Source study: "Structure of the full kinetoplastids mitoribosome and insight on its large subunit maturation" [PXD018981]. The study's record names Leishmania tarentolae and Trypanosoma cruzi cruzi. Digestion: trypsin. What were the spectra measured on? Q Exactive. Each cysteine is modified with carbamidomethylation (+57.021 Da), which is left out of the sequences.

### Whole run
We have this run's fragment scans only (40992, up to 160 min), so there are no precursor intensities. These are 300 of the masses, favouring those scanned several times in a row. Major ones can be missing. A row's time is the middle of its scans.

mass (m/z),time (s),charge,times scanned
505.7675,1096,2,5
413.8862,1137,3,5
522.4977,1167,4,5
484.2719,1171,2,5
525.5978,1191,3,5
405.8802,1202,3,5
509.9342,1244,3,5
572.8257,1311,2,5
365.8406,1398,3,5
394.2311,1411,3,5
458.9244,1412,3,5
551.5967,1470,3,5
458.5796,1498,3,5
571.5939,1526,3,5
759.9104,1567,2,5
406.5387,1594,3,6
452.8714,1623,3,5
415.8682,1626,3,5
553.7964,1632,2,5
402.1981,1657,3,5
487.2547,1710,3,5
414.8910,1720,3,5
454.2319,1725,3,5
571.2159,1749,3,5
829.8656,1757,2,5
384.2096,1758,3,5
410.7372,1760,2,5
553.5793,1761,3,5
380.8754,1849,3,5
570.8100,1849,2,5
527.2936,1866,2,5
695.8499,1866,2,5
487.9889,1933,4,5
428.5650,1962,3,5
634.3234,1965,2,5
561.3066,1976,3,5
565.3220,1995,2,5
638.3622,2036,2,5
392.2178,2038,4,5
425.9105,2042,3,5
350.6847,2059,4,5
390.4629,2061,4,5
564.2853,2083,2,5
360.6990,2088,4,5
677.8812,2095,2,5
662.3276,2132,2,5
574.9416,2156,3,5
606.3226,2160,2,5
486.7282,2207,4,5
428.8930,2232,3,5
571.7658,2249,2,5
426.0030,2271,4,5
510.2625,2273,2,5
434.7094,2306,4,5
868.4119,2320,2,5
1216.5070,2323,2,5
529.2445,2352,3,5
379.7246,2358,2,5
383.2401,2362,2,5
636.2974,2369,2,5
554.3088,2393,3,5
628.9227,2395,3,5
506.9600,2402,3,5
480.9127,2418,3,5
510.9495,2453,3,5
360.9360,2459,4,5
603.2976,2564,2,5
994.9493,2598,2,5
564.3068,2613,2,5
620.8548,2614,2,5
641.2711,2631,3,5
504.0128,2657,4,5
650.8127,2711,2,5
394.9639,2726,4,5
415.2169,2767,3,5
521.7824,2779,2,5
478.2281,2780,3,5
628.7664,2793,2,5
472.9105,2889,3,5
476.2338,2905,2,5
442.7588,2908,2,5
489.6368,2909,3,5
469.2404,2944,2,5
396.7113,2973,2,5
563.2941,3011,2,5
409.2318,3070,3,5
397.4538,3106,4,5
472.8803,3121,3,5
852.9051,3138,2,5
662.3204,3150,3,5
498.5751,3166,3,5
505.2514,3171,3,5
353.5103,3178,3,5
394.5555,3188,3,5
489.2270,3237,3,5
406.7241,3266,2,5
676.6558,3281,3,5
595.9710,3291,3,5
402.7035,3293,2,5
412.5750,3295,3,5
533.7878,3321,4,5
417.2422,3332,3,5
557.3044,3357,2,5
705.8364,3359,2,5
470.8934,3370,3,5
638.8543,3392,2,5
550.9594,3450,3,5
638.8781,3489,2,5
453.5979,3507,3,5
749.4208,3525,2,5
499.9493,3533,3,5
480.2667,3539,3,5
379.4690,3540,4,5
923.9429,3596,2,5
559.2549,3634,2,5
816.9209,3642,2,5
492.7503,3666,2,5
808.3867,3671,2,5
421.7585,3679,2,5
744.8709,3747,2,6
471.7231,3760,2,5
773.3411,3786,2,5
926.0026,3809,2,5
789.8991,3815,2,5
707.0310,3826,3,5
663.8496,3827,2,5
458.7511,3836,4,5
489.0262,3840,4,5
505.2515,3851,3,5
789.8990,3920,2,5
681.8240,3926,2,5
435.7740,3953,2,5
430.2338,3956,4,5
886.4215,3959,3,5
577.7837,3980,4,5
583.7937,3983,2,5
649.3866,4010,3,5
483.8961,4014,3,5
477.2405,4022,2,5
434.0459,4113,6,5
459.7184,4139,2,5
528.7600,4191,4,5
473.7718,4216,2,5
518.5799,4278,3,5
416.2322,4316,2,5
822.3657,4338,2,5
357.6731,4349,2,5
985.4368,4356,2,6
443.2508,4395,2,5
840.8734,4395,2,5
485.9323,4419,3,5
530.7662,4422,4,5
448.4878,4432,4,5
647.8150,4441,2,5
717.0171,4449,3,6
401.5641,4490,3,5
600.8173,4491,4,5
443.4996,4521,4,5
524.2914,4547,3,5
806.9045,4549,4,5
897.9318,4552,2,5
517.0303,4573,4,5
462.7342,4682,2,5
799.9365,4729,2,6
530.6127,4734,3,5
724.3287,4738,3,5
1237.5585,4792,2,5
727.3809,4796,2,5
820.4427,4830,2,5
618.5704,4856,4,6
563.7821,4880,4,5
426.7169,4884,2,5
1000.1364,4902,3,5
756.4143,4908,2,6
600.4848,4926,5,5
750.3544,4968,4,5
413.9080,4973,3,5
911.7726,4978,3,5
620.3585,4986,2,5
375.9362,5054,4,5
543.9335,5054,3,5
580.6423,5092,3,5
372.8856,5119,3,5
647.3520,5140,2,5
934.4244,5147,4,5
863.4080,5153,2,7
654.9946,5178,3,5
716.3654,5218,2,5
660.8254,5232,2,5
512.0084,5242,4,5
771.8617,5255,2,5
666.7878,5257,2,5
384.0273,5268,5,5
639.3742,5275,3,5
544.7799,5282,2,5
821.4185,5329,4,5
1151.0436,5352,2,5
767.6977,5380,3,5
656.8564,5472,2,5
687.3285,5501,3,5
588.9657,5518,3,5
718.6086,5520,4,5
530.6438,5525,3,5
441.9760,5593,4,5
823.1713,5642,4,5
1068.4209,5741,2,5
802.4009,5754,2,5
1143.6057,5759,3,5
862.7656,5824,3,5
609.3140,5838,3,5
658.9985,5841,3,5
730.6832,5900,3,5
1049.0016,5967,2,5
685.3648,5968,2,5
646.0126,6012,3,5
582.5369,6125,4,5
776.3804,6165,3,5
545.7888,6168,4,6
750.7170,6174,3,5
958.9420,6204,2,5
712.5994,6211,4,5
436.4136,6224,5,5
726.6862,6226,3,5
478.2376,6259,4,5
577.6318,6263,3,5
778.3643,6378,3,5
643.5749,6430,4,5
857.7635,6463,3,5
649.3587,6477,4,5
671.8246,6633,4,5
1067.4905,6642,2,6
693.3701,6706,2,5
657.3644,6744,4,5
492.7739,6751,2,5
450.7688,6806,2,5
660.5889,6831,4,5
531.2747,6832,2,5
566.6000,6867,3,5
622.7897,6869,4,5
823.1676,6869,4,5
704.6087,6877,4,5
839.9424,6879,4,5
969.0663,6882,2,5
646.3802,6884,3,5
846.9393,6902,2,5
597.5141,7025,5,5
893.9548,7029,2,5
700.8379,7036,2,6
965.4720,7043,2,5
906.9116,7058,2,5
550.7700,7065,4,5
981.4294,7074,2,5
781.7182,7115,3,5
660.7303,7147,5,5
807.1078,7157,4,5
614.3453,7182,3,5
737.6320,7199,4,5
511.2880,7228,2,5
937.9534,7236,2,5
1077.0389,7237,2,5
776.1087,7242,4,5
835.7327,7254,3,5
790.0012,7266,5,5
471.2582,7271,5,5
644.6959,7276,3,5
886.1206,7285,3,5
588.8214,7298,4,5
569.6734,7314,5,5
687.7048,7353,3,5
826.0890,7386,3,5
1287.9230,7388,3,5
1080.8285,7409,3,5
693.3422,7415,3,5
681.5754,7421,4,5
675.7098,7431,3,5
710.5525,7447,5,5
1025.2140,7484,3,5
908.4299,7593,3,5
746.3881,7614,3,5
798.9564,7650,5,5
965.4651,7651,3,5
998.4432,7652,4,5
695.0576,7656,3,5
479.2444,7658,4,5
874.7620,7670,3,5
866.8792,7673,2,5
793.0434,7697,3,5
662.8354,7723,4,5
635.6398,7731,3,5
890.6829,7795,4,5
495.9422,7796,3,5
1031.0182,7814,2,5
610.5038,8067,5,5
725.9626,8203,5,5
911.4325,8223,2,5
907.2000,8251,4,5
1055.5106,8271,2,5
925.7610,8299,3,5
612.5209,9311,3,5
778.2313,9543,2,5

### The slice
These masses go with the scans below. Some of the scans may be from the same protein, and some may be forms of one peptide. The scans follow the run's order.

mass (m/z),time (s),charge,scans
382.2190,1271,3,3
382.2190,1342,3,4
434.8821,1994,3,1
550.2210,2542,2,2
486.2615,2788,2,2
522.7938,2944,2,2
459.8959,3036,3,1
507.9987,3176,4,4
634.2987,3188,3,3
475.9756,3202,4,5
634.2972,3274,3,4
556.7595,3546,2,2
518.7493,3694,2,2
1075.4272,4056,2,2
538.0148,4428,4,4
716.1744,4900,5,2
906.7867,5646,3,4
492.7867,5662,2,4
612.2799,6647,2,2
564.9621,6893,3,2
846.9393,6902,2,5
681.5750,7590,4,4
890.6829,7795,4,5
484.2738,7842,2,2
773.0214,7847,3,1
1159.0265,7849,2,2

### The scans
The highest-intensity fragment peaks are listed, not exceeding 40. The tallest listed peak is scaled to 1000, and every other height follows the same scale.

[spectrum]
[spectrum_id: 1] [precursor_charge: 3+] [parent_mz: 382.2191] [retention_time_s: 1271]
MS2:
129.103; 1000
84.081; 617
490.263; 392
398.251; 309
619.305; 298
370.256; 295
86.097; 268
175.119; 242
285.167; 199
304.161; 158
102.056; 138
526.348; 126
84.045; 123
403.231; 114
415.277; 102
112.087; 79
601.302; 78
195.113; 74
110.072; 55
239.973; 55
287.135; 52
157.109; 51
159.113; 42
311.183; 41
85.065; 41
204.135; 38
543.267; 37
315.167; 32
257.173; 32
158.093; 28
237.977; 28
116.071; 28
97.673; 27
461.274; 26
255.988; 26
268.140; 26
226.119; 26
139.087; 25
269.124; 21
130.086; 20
Fragment matches:
y1	175.119
y2	304.161
y3	403.231
y4	490.263
y5	619.305
b2	285.167
b3	398.251
b4	526.348
y1-H2O	157.109
y1-NH3	158.093
y2-NH3	287.135
b2-NH3	268.140
a2	257.173
a3	370.256
imm. E-H2O	84.045
imm. K-NH3	84.081
imm. L/I	86.097
imm. E	102.056
imm. R-NH3	112.087
What it could be:
1) RQLKESVER, confident
Protein: Uncharacterized protein (LtaPh_3633600, A0A640L0U1)

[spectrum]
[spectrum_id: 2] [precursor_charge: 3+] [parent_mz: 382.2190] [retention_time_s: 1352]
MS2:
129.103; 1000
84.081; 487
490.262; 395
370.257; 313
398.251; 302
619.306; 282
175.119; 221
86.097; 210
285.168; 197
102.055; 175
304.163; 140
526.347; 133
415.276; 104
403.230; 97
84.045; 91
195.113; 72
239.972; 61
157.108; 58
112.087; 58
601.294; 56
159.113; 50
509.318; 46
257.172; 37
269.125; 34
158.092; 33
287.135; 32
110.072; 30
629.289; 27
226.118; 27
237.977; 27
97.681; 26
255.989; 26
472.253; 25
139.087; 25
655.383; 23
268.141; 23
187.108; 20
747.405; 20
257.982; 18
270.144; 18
Same precursor as scan 1. The peaks in common include scan 1's b2, b3, b4, y1, y2, y3, y4 and y5.
Fragment matches:
y1	175.119
y2	304.163
y3	403.230
y4	490.262
y5	619.306
y6	747.405
b2	285.168
b3	398.251
b4	526.347
b5	655.383
y1-H2O	157.108
y1-NH3	158.092
y2-NH3	287.135
y4-H2O	472.253
y5-H2O	601.294
b2-NH3	268.141
b4-NH3	509.318
a2	257.172
a3	370.257
int. SV-CO	159.113
int. SV	187.108
imm. E-H2O	84.045
imm. K-NH3	84.081
imm. L/I	86.097
imm. E	102.055
imm. R-NH3	112.087
What it could be:
1) RQLKESVER, confident
Protein: Uncharacterized protein (LtaPh_3633600, A0A640L0U1)

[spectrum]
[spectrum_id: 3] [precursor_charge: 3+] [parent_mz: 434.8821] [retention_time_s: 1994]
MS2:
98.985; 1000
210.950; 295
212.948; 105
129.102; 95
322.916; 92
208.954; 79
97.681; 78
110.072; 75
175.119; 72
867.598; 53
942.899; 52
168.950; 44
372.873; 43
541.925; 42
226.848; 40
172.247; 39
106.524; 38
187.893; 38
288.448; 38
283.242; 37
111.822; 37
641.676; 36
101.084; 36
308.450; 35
Fragment matches: none
What it could be: no peptide assigned

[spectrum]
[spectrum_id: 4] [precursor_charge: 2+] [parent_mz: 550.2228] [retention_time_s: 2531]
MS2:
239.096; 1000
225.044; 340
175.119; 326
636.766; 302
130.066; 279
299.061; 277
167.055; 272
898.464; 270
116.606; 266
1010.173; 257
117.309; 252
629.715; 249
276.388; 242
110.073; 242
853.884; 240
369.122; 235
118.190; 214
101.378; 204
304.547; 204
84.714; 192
Fragment matches: none
What it could be: unknown

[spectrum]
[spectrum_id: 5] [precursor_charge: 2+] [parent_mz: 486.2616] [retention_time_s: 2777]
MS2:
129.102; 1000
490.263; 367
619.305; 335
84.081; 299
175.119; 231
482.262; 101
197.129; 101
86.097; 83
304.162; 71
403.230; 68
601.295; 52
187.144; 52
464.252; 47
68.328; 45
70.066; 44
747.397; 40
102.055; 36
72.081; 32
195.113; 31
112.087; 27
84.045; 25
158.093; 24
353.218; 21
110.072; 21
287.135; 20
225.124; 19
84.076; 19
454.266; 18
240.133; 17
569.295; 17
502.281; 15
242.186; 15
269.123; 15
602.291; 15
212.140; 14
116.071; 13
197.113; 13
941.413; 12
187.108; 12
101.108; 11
Compared with scan 2, the neutral mass is about 173.13 Da lighter. Shared peaks include scan 2's y1, y2, y3, y4, y5 and y6. Moved by the same mass: that scan's b3 to 225.124 (b2 here), b4 to 353.218 (b3 here), b5 to 482.262 (b4 here).
Fragment matches:
y1	175.119
y2	304.162
y3	403.230
y4	490.263
y5	619.305
y6	747.397
b2	225.124
b3	353.218
b4	482.262
b5	569.295
y1-NH3	158.093
y2-NH3	287.135
y5-H2O	601.295
b4-H2O	464.252
a1	84.045
a2	197.129
a4	454.266
int. SV	187.108
int. LK	242.186
imm. V	72.081
imm. K-NH3	84.081
imm. L/I	86.097
imm. K	101.108
imm. E	102.055
imm. R-NH3	112.087
What it could be:
1) [Gln->pyro-Glu]-QLKESVER, confident
Protein: Uncharacterized protein (LtaPh_3633600, A0A640L0U1)

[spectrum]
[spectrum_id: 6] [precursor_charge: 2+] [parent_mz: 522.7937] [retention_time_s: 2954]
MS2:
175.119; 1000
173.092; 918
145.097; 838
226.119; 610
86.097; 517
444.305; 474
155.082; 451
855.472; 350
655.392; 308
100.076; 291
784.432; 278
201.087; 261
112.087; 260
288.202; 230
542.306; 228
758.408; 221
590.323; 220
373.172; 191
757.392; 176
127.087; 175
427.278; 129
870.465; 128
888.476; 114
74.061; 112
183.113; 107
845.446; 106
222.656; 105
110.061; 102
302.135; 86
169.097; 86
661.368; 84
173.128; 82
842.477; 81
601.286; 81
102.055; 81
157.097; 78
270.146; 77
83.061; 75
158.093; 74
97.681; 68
Fragment matches:
y1	175.119
y2	288.202
y3	444.305
b2	173.092
b4	373.172
b6	601.286
b7	757.392
b8	870.465
y1-NH3	158.093
y3-NH3	427.278
y4-NH3	542.306
y5-NH3	655.392
y6-NH3	784.432
y7-NH3	855.472
b2-H2O	155.082
b3-H2O	226.119
a2	145.097
a8	842.477
int. AE	201.087
int. TAE	302.135
imm. T	74.061
imm. L/I	86.097
imm. E	102.055
imm. R-NH3	112.087
What it could be:
1) ATAELDRLR, confident
Protein: Uncharacterized protein (LtaPh_3633600, A0A640L0U1)

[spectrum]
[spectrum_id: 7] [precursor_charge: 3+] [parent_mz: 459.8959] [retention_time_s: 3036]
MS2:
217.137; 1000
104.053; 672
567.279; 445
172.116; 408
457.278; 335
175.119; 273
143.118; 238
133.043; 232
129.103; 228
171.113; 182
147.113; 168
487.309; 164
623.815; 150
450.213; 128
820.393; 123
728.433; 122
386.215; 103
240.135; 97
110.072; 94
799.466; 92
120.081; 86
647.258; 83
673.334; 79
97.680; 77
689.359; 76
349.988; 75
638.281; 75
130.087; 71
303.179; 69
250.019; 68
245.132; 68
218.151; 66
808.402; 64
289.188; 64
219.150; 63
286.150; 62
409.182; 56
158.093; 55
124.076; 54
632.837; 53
Fragment matches:
y1	175.119
y2	303.179
y6	689.359
y10++	567.279
y11++	623.815
b2	245.132
y1-NH3	158.093
y2-NH3	286.150
a2	217.137
imm. M	104.053
imm. C(cam)	133.043
What it could be:
1) MLCAGRSDALQR, fairly confident
Protein: Uncharacterized protein (LtaPh_3633600, A0A640L0U1)
Another precursor seems to contribute: LGPSSHASALPAAAK (3+, m/z 459.92): y1 147.113, b2 171.113, y2 218.151, y3 289.188, y5 457.278, y8 728.433, y9 799.466

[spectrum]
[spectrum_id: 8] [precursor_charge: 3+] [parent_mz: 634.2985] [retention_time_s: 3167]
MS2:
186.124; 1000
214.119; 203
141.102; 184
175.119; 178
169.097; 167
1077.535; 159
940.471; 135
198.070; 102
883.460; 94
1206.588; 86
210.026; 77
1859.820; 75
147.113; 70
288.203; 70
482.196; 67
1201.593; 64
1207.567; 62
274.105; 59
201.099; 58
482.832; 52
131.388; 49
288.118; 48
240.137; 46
Fragment matches:
y1	175.119
y2	288.203
y7	883.460
y8	940.471
y9	1077.535
y10	1206.588
b2	214.119
a2	186.124
int. DSA	274.105
What it could be:
1) NVDSAAHEHGSGWQHLR, fairly confident
Protein: Uncharacterized protein (LtaPh_3633600, A0A640L0U1)

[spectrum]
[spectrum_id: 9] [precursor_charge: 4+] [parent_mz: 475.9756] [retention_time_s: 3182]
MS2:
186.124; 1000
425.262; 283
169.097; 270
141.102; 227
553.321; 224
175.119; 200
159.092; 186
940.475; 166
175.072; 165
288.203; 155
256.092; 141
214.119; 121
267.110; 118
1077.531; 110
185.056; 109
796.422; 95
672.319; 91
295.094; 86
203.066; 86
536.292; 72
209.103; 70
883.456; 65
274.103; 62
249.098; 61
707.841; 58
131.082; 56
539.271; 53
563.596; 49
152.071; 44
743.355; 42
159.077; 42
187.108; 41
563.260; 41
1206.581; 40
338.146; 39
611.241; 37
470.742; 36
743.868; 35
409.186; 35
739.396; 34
The same neutral mass as scan 8, at another charge and at about the same time. Shared peaks include scan 8's b2, y1, y2, y7, y8, y9 and y10.
Fragment matches:
y1	175.119
y2	288.203
y3	425.262
y4	553.321
y5	739.396
y6	796.422
y7	883.456
y8	940.475
y8++	470.742
y9	1077.531
y9++	539.271
y10	1206.581
y11++	672.319
y12++	707.841
y13++	743.355
y15+++	563.260
b2	214.119
y4-NH3	536.292
a2	186.124
int. SA-CO	131.082
int. SA	159.077
int. DS-CO	175.072
int. DS-H2O	185.056
int. DS	203.066
int. AH	209.103
int. HE-H2O	249.098
int. DSA-H2O	256.092
int. HE	267.110
int. DSA	274.103
int. AHE	338.146
int. AAHE	409.186
imm. W	159.092
y15+++ M+1	563.596
What it could be:
1) NVDSAAHEHGSGWQHLR, confident
Protein: Uncharacterized protein (LtaPh_3633600, A0A640L0U1)

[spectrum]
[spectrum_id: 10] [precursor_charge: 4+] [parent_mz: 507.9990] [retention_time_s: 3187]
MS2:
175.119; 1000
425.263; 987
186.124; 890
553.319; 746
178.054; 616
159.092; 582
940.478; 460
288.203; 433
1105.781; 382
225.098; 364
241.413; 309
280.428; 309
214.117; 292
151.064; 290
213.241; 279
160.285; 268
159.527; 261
Compared with scan 8, this peptide measures about 128.09 Da heavier. Shared peaks include that scan's y1, y2 and y8.
Fragment matches:
y1	175.119
y2	288.203
y3	425.263
y4	553.319
y8	940.478
int. NV-CO	186.124
int. NV	214.117
imm. W	159.092
What it could be:
1) KNVDSAAHEHGSGWQHLR, fairly confident
Protein: Uncharacterized protein (LtaPh_3633600, A0A640L0U1)

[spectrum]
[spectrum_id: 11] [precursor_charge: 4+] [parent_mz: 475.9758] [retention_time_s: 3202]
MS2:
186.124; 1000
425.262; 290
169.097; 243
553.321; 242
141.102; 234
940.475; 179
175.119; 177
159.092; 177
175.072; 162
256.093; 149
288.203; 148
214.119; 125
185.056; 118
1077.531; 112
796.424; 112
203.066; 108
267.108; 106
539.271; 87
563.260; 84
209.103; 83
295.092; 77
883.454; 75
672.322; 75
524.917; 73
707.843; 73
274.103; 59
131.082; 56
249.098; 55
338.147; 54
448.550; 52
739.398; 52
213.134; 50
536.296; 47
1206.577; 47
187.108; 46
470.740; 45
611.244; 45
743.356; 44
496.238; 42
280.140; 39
Same neutral mass as scan 8, in a different charge state. Recurring here: that scan's b2, y1, y2, y7, y8, y9 and y10.
Fragment matches:
y1	175.119
y2	288.203
y3	425.262
y3++	213.134
y4	553.321
y5	739.398
y6	796.424
y7	883.454
y8	940.475
y8++	470.740
y9	1077.531
y9++	539.271
y10	1206.577
y11++	672.322
y11+++	448.550
y12++	707.843
y13++	743.356
y14+++	524.917
y15+++	563.260
b2	214.119
y4-NH3	536.296
a2	186.124
int. DS-CO	175.072
int. DS-H2O	185.056
int. DS	203.066
int. AH	209.103
int. HE-H2O	249.098
int. DSA-H2O	256.093
int. HE	267.108
int. DSA	274.103
int. AAH	280.140
int. AHE	338.147
imm. W	159.092
What it could be:
1) NVDSAAHEHGSGWQHLR, confident
Protein: Uncharacterized protein (LtaPh_3633600, A0A640L0U1)

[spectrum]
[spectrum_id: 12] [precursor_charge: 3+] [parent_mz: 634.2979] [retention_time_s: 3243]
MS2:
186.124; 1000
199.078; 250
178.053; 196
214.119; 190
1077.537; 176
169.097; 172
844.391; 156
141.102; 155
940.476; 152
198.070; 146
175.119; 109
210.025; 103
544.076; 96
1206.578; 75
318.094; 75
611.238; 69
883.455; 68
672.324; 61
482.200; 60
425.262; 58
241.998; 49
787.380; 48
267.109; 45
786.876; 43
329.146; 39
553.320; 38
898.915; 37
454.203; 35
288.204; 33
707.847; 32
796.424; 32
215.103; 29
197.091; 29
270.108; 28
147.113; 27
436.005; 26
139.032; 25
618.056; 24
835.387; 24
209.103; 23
Same neutral mass as scan 9, at another charge. Shared peaks include that scan's y4, y6, y7, y8, y9, y10, y11++ and y12++.
Fragment matches:
y1	175.119
y2	288.204
y3	425.262
y4	553.320
y6	796.424
y7	883.455
y8	940.476
y9	1077.537
y10	1206.578
y11++	672.324
y12++	707.847
y14++	786.876
y15++	844.391
b2	214.119
b3	329.146
y15-H2O++	835.387
b2-NH3	197.091
a2	186.124
int. AH	209.103
int. VD	215.103
int. HE	267.109
y14++ M+1	787.380
What it could be:
1) NVDSAAHEHGSGWQHLR, confident
Protein: Uncharacterized protein (LtaPh_3633600, A0A640L0U1)

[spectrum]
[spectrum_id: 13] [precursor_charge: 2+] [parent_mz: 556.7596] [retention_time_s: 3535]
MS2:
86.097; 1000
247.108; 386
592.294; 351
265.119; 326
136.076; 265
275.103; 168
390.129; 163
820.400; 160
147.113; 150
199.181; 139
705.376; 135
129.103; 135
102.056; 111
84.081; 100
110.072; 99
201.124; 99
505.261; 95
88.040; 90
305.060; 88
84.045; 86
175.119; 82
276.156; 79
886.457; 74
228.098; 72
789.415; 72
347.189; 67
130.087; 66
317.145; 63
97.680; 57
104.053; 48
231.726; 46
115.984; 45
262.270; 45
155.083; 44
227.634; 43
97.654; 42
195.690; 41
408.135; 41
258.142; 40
Fragment matches:
y1	147.113
y2	276.156
y3	347.189
y5	505.261
y6	592.294
y7	705.376
y8	820.400
b3	408.135
y1-H2O	129.103
y1-NH3	130.087
y2-H2O	258.142
b2-H2O	275.103
b3-H2O	390.129
a1	102.056
a2	265.119
int. LS	201.124
int. SSAA	317.145
imm. E-H2O	84.045
imm. K-NH3	84.081
imm. L/I	86.097
imm. D	88.040
imm. Y	136.076
What it could be:
1) EYDLSSAAEK, confident
Protein: Uncharacterized protein (LtaPh_3633600, A0A640L0U1)

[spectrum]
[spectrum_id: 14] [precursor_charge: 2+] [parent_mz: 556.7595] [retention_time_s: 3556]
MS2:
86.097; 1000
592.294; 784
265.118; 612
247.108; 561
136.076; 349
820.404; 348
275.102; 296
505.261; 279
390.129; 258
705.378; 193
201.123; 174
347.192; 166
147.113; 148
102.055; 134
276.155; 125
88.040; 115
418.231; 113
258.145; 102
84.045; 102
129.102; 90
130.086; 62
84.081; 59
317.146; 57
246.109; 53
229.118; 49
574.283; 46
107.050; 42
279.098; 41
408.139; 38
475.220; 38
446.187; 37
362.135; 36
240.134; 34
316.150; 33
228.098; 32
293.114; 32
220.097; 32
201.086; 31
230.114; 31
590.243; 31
The same precursor as scan 13 and at about the same time. The peaks in common include scan 13's b3, y1, y2, y3, y5, y6, y7 and y8.
Fragment matches:
y1	147.113
y2	276.155
y3	347.192
y4	418.231
y5	505.261
y6	592.294
y7	705.378
y8	820.404
b2	293.114
b3	408.139
y1-H2O	129.102
y1-NH3	130.086
y2-H2O	258.145
y6-H2O	574.283
b2-H2O	275.102
b3-H2O	390.129
b5-H2O	590.243
a1	102.055
a2	265.118
int. AE	201.086
int. LS	201.123
int. SSA-H2O	228.098
int. DL	229.118
int. SAA	230.114
int. SSA	246.109
int. YD	279.098
int. DLS	316.150
int. SSAA	317.146
imm. E-H2O	84.045
imm. K-NH3	84.081
imm. L/I	86.097
imm. D	88.040
imm. Y	136.076
What it could be:
1) EYDLSSAAEK, confident
Protein: Uncharacterized protein (LtaPh_3633600, A0A640L0U1)

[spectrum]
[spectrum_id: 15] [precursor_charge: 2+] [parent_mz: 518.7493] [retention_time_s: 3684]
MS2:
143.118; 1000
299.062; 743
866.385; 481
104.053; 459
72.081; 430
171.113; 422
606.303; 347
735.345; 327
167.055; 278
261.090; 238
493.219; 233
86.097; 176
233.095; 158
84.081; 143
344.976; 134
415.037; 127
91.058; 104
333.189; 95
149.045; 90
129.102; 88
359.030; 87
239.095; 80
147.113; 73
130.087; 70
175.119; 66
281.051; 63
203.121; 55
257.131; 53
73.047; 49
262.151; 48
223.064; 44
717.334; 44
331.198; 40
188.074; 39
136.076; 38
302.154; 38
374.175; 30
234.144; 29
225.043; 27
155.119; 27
Fragment matches:
y1	175.119
y2	262.151
y3	333.189
y4	493.219
y5	606.303
y6	735.345
y7	866.385
b2	171.113
b3	302.154
y6-H2O	717.334
a2	143.118
int. ME-CO	233.095
int. ME	261.090
int. MEL	374.175
imm. V	72.081
imm. L/I	86.097
imm. M	104.053
What it could be:
1) AVMELCASR, confident
Protein: Uncharacterized protein (LtaPh_3633600, A0A640L0U1)

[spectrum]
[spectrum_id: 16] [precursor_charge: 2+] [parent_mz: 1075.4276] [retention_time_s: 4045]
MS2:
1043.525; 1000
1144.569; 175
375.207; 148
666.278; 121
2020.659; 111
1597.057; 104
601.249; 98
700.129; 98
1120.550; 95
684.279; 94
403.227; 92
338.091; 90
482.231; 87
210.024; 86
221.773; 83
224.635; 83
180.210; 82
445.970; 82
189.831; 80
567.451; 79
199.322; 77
Fragment matches: none
What it could be: unknown

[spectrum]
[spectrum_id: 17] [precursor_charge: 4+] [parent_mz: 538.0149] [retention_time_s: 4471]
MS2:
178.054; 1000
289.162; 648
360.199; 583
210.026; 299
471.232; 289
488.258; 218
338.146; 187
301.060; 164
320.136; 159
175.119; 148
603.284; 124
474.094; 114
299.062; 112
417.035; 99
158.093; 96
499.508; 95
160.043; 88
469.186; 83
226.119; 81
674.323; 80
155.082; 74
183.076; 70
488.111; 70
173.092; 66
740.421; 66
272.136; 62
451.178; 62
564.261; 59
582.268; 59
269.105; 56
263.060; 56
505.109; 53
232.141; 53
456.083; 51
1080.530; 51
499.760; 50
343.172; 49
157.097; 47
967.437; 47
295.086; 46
Fragment matches: none
What it could be: unknown

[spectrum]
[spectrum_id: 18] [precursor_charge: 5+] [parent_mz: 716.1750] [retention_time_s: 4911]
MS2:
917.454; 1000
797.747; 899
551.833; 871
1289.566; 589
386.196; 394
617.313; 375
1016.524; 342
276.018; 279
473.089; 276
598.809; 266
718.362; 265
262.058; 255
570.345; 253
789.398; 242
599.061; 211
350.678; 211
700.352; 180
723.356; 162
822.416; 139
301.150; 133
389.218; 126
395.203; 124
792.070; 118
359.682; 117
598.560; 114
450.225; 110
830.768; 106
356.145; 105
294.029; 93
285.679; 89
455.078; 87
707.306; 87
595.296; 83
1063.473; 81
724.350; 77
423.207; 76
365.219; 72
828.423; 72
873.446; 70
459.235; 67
Fragment matches:
y5	570.345
y5++	285.679
y10++	551.833
y21+++	797.747
y22+++	830.768
y23+++	873.446
b4	365.219
int. TAQ	301.150
int. PEE	356.145
int. PPPP	389.218
int. PPPM	423.207
int. PPPMTA	595.296
int. PPPPPM	617.313
What it could be:
1) VAPPPPPMTAQVPEETYATRPEDPKVAHPAARR, tentative
Protein: Uncharacterized protein (LtaPh_3633600, A0A640L0U1), if the peptide is right

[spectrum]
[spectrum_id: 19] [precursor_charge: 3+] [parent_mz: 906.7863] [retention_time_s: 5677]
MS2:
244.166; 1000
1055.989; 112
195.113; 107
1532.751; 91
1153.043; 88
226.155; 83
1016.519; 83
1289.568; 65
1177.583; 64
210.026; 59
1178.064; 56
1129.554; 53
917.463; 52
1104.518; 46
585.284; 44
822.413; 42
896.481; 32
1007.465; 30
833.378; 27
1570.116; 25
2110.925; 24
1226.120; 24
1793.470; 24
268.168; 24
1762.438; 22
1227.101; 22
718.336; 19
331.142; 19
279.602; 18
Fragment matches:
y2	244.166
y5	585.284
y10	1177.583
y12++	718.336
y13	1532.751
y22++	1226.120
b3	268.168
y2-H2O	226.155
int. PP	195.113
What it could be:
1) VAPPPPPMTAQVPEETYATRPEDPK, fairly confident
Protein: Uncharacterized protein (LtaPh_3633600, A0A640L0U1)

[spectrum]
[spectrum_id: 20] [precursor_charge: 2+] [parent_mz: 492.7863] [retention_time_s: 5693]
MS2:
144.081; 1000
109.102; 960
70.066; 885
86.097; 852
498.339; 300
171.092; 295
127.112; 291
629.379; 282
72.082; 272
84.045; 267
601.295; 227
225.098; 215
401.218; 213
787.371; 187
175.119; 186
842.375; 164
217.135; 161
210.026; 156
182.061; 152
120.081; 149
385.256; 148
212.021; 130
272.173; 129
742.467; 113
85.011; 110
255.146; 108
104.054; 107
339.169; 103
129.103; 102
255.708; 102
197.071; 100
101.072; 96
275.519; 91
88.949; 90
Fragment matches:
y1	175.119
y2	272.173
y3	385.256
y4	498.339
y5	629.379
y6	742.467
y2-NH3	255.146
b2-H2O	225.098
b3-NH3	339.169
a1	101.072
imm. P	70.066
imm. Q-NH3	84.045
imm. L/I	86.097
imm. M	104.054
What it could be:
1) QNLMLLPR, confident
Protein: Uncharacterized protein (LtaPh_3633600, A0A640L0U1)

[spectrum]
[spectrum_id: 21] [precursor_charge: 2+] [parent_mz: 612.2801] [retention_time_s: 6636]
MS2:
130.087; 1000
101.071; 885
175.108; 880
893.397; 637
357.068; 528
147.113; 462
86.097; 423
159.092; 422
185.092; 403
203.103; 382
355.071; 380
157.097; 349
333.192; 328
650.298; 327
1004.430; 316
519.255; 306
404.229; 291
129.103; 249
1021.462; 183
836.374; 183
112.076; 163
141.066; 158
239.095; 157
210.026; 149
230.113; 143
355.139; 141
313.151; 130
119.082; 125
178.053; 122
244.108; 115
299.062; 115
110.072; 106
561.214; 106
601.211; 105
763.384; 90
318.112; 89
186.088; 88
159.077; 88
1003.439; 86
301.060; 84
Fragment matches:
y1	147.113
y2	333.192
y3	404.229
y4	519.255
y5	650.298
y6	836.374
y7	893.397
y8	1021.462
b2	203.103
y1-H2O	129.103
y1-NH3	130.087
y8-H2O	1003.439
y8-NH3	1004.430
b2-H2O	185.092
b3-H2O	313.151
a2	175.108
int. QG	186.088
int. TQ	230.113
int. GW	244.108
int. MDA	318.112
imm. Q	101.071
imm. W	159.092
What it could be:
1) TTQGWMDAWK, confident
Protein: Uncharacterized protein (LtaPh_3633600, A0A640L0U1)

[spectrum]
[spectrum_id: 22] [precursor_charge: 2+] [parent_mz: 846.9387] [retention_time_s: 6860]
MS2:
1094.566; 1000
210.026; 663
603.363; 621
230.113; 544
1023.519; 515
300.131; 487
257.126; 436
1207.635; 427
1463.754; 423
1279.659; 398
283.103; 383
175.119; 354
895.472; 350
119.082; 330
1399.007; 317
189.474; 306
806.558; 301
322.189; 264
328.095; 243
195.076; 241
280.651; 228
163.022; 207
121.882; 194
Fragment matches:
y1	175.119
y2	322.189
y5	603.363
y7	895.472
y8	1023.519
y9	1094.566
y10	1207.635
y12	1463.754
b2	230.113
int. QQ	257.126
What it could be:
1) TQQQLAQYEPLAFR, confident
Protein: Uncharacterized protein (LtaPh_3633600, A0A640L0U1)

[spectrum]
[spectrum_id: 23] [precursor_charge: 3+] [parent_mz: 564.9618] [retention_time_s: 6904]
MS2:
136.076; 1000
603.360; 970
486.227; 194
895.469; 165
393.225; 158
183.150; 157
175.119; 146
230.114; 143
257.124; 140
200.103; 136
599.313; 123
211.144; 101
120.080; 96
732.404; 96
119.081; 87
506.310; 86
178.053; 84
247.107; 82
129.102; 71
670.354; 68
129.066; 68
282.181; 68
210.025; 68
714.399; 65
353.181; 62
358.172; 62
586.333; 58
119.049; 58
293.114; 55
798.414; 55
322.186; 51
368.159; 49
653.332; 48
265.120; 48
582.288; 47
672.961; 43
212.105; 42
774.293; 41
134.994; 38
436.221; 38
The same neutral mass as scan 22, at another charge. Recurring here: scan 22's b2, y1, y2, y5 and y7.
Fragment matches:
y1	175.119
y2	322.186
y3	393.225
y4	506.310
y5	603.360
y6	732.404
y7	895.469
b2	230.114
b3	358.172
b4	486.227
b5	599.313
b6	670.354
b7	798.414
y5-NH3	586.333
y6-H2O	714.399
b2-H2O	212.105
b5-NH3	582.288
b6-NH3	653.332
int. PL-CO	183.150
int. AQ	200.103
int. PL	211.144
int. QQ	257.124
int. YE-CO	265.120
int. PLA	282.181
int. YE	293.114
imm. F	120.080
imm. Y	136.076
What it could be:
1) TQQQLAQYEPLAFR, confident
Protein: Uncharacterized protein (LtaPh_3633600, A0A640L0U1)

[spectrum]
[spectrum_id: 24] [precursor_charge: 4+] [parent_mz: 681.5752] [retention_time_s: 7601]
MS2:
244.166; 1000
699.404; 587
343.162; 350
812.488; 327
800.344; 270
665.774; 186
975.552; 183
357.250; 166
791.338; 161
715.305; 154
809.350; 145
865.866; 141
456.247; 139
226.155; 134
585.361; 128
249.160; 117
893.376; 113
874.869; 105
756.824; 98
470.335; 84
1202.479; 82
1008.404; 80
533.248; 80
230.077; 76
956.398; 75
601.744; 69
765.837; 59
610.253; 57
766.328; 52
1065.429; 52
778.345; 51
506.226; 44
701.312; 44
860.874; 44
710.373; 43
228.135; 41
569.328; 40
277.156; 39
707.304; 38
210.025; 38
Fragment matches: none
What it could be: unassigned

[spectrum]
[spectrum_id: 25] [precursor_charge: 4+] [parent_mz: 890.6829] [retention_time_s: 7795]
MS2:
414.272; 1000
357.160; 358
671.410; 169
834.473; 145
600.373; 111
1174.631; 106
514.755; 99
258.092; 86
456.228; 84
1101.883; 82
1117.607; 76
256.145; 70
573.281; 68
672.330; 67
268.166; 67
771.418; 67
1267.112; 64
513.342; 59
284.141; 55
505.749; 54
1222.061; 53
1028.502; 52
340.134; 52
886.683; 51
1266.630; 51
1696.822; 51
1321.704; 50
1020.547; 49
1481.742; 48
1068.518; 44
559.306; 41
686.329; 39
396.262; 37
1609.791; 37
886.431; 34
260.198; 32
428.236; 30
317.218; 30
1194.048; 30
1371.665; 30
Fragment matches:
y2	260.198
y3	317.218
y4	414.272
y5	513.342
y6	600.373
y7	671.410
y8	834.473
y9	1020.547
y10	1117.607
y10++	559.306
y11	1174.631
y12	1321.704
y13	1481.742
y14	1609.791
y15	1696.822
b2	258.092
b3	357.160
b4	456.228
y4-H2O	396.262
b9-NH3++	505.749
a4	428.236
int. PW-CO	256.145
int. PGL	268.166
int. PW	284.141
What it could be:
1) CPVVFRGPNGASAGVGAQHSQCFGPWYASVPGLK isolated at M+1, fairly confident
Protein: Pyruvate dehydrogenase E1 component subunit beta (LtaPh_2518000, A0A640KP99)

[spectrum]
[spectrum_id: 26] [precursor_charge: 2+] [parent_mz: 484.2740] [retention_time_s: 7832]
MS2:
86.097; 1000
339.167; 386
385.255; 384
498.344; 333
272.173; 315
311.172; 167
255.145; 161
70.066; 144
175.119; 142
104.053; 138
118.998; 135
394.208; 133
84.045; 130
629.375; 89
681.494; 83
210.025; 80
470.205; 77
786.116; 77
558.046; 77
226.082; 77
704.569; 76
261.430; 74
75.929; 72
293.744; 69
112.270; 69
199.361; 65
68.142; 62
Against scan 20, the neutral mass is about 17.02 Da lighter. Recurring here: scan 20's y1, y2, y3, y4 and y5.
Fragment matches:
y1	175.119
y2	272.173
y3	385.255
y4	498.344
y5	629.375
b2	226.082
b3	339.167
b4	470.205
y2-NH3	255.145
a1	84.045
a3	311.172
imm. P	70.066
imm. L/I	86.097
imm. M	104.053
What it could be:
1) [Gln->pyro-Glu]-QNLMLLPR, confident
Protein: Uncharacterized protein (LtaPh_3633600, A0A640L0U1)

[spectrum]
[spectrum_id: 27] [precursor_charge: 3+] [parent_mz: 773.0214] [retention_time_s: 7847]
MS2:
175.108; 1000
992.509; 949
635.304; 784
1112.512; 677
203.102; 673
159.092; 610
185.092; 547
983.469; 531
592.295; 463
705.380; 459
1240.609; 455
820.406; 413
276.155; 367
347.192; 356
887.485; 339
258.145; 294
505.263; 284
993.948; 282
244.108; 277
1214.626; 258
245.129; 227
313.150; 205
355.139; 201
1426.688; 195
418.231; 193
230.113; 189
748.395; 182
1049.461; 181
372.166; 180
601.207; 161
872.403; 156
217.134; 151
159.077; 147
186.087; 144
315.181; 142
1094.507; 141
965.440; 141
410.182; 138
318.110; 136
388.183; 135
Compared with scan 21, the neutral mass is about 1093.50 Da heavier. Recurring here: scan 21's b2. Shifted by that mass: scan 21's y1 to 1240.609 (y11 here), y2 to 1426.688 (y12 here).
Fragment matches:
y2	276.155
y3	347.192
y4	418.231
y5	505.263
y6	592.295
y7	705.380
y8	820.406
y9	983.469
y10	1112.512
y11	1240.609
y12	1426.688
y15++	872.403
y16++	965.440
y17++	993.948
b2	203.102
b4	388.183
y2-H2O	258.145
y10-H2O	1094.507
y18-NH3++	1049.461
b2-H2O	185.092
b3-H2O	313.150
a2	175.108
int. SA	159.077
int. QG	186.087
int. TQ	230.113
int. GW	244.108
int. WK	315.181
int. MDA	318.110
int. QGW	372.166
imm. W	159.092
What it could be:
1) TTQGWMDAWKEYDLSSAAEK, confident
Protein: Uncharacterized protein (LtaPh_3633600, A0A640L0U1)
Another precursor seems to contribute: KTIVATGSEPTELPFLPFDEK (3+, m/z 773.74): y5 635.304, b9 887.485, y8 992.509, b12 1214.626

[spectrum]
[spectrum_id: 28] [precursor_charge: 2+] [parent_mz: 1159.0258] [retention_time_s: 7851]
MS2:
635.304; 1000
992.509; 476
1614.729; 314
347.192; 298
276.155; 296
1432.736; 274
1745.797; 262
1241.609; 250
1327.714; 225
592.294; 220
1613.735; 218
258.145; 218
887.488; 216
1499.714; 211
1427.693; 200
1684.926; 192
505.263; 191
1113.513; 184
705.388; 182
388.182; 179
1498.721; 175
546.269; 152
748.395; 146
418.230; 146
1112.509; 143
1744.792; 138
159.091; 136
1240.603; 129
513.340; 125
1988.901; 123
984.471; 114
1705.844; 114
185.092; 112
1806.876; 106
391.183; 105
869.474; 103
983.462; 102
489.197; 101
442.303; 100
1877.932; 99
The same neutral mass as scan 27, at another charge and at about the same time. Recurring here: that scan's y2, y3, y4, y5, y6, y9, y10 and y11.
Fragment matches:
y2	276.155
y3	347.192
y4	418.230
y5	505.263
y6	592.294
y9	983.462
y10	1112.509
y11	1240.603
b4	388.182
y2-H2O	258.145
b2-H2O	185.092
imm. W	159.091
y9 M+1	984.471
y10 M+1	1113.513
What it could be:
1) TTQGWMDAWKEYDLSSAAEK, confident
Protein: Uncharacterized protein (LtaPh_3633600, A0A640L0U1)

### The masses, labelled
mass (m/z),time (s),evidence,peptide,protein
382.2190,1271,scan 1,RQLKESVER,Uncharacterized protein (A0A640L0U1)
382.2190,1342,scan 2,RQLKESVER,Uncharacterized protein (A0A640L0U1)
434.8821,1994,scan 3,no label,-
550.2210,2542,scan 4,no label,-
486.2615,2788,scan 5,[Gln->pyro-Glu]-QLKESVER,Uncharacterized protein (A0A640L0U1)
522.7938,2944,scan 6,ATAELDRLR,Uncharacterized protein (A0A640L0U1)
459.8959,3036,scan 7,MLCAGRSDALQR,Uncharacterized protein (A0A640L0U1)
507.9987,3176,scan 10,KNVDSAAHEHGSGWQHLR,Uncharacterized protein (A0A640L0U1)
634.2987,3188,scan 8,NVDSAAHEHGSGWQHLR,Uncharacterized protein (A0A640L0U1)
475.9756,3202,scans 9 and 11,NVDSAAHEHGSGWQHLR,Uncharacterized protein (A0A640L0U1)
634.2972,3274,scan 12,NVDSAAHEHGSGWQHLR,Uncharacterized protein (A0A640L0U1)
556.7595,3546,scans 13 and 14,EYDLSSAAEK,Uncharacterized protein (A0A640L0U1)
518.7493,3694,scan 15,AVMELCASR,Uncharacterized protein (A0A640L0U1)
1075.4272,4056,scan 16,no label,-
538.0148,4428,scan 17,no label,-
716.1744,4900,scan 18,VAPPPPPMTAQVPEETYATRPEDPKVAHPAARR (uncertain),"Uncharacterized protein (A0A640L0U1), if the peptide is right"
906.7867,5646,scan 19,VAPPPPPMTAQVPEETYATRPEDPK,Uncharacterized protein (A0A640L0U1)
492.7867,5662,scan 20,QNLMLLPR,Uncharacterized protein (A0A640L0U1)
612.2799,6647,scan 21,TTQGWMDAWK,Uncharacterized protein (A0A640L0U1)
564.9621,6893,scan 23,TQQQLAQYEPLAFR,Uncharacterized protein (A0A640L0U1)
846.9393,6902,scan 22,TQQQLAQYEPLAFR,Uncharacterized protein (A0A640L0U1)
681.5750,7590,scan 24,no label,-
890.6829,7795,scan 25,CPVVFRGPNGASAGVGAQHSQCFGPWYASVPGLK isolated at M+1,Pyruvate dehydrogenase E1 component subunit beta (A0A640KP99)
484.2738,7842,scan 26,[Gln->pyro-Glu]-QNLMLLPR,Uncharacterized protein (A0A640L0U1)
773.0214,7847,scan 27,TTQGWMDAWKEYDLSSAAEK,Uncharacterized protein (A0A640L0U1)
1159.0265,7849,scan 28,TTQGWMDAWKEYDLSSAAEK,Uncharacterized protein (A0A640L0U1)

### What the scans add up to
- Scans 1, 2, 5, 6, 7, 8, 9, 10, 11, 12, 13, 14, 15, 19, 20, 21, 22, 23, 26, 27 and 28: 13 peptides of Uncharacterized protein (LtaPh_3633600, A0A640L0U1). These scans cover residues 13-21, 64-81, 87-142, 150-170 and 175-194 of its 194 residues. Scan 18 may belong here too.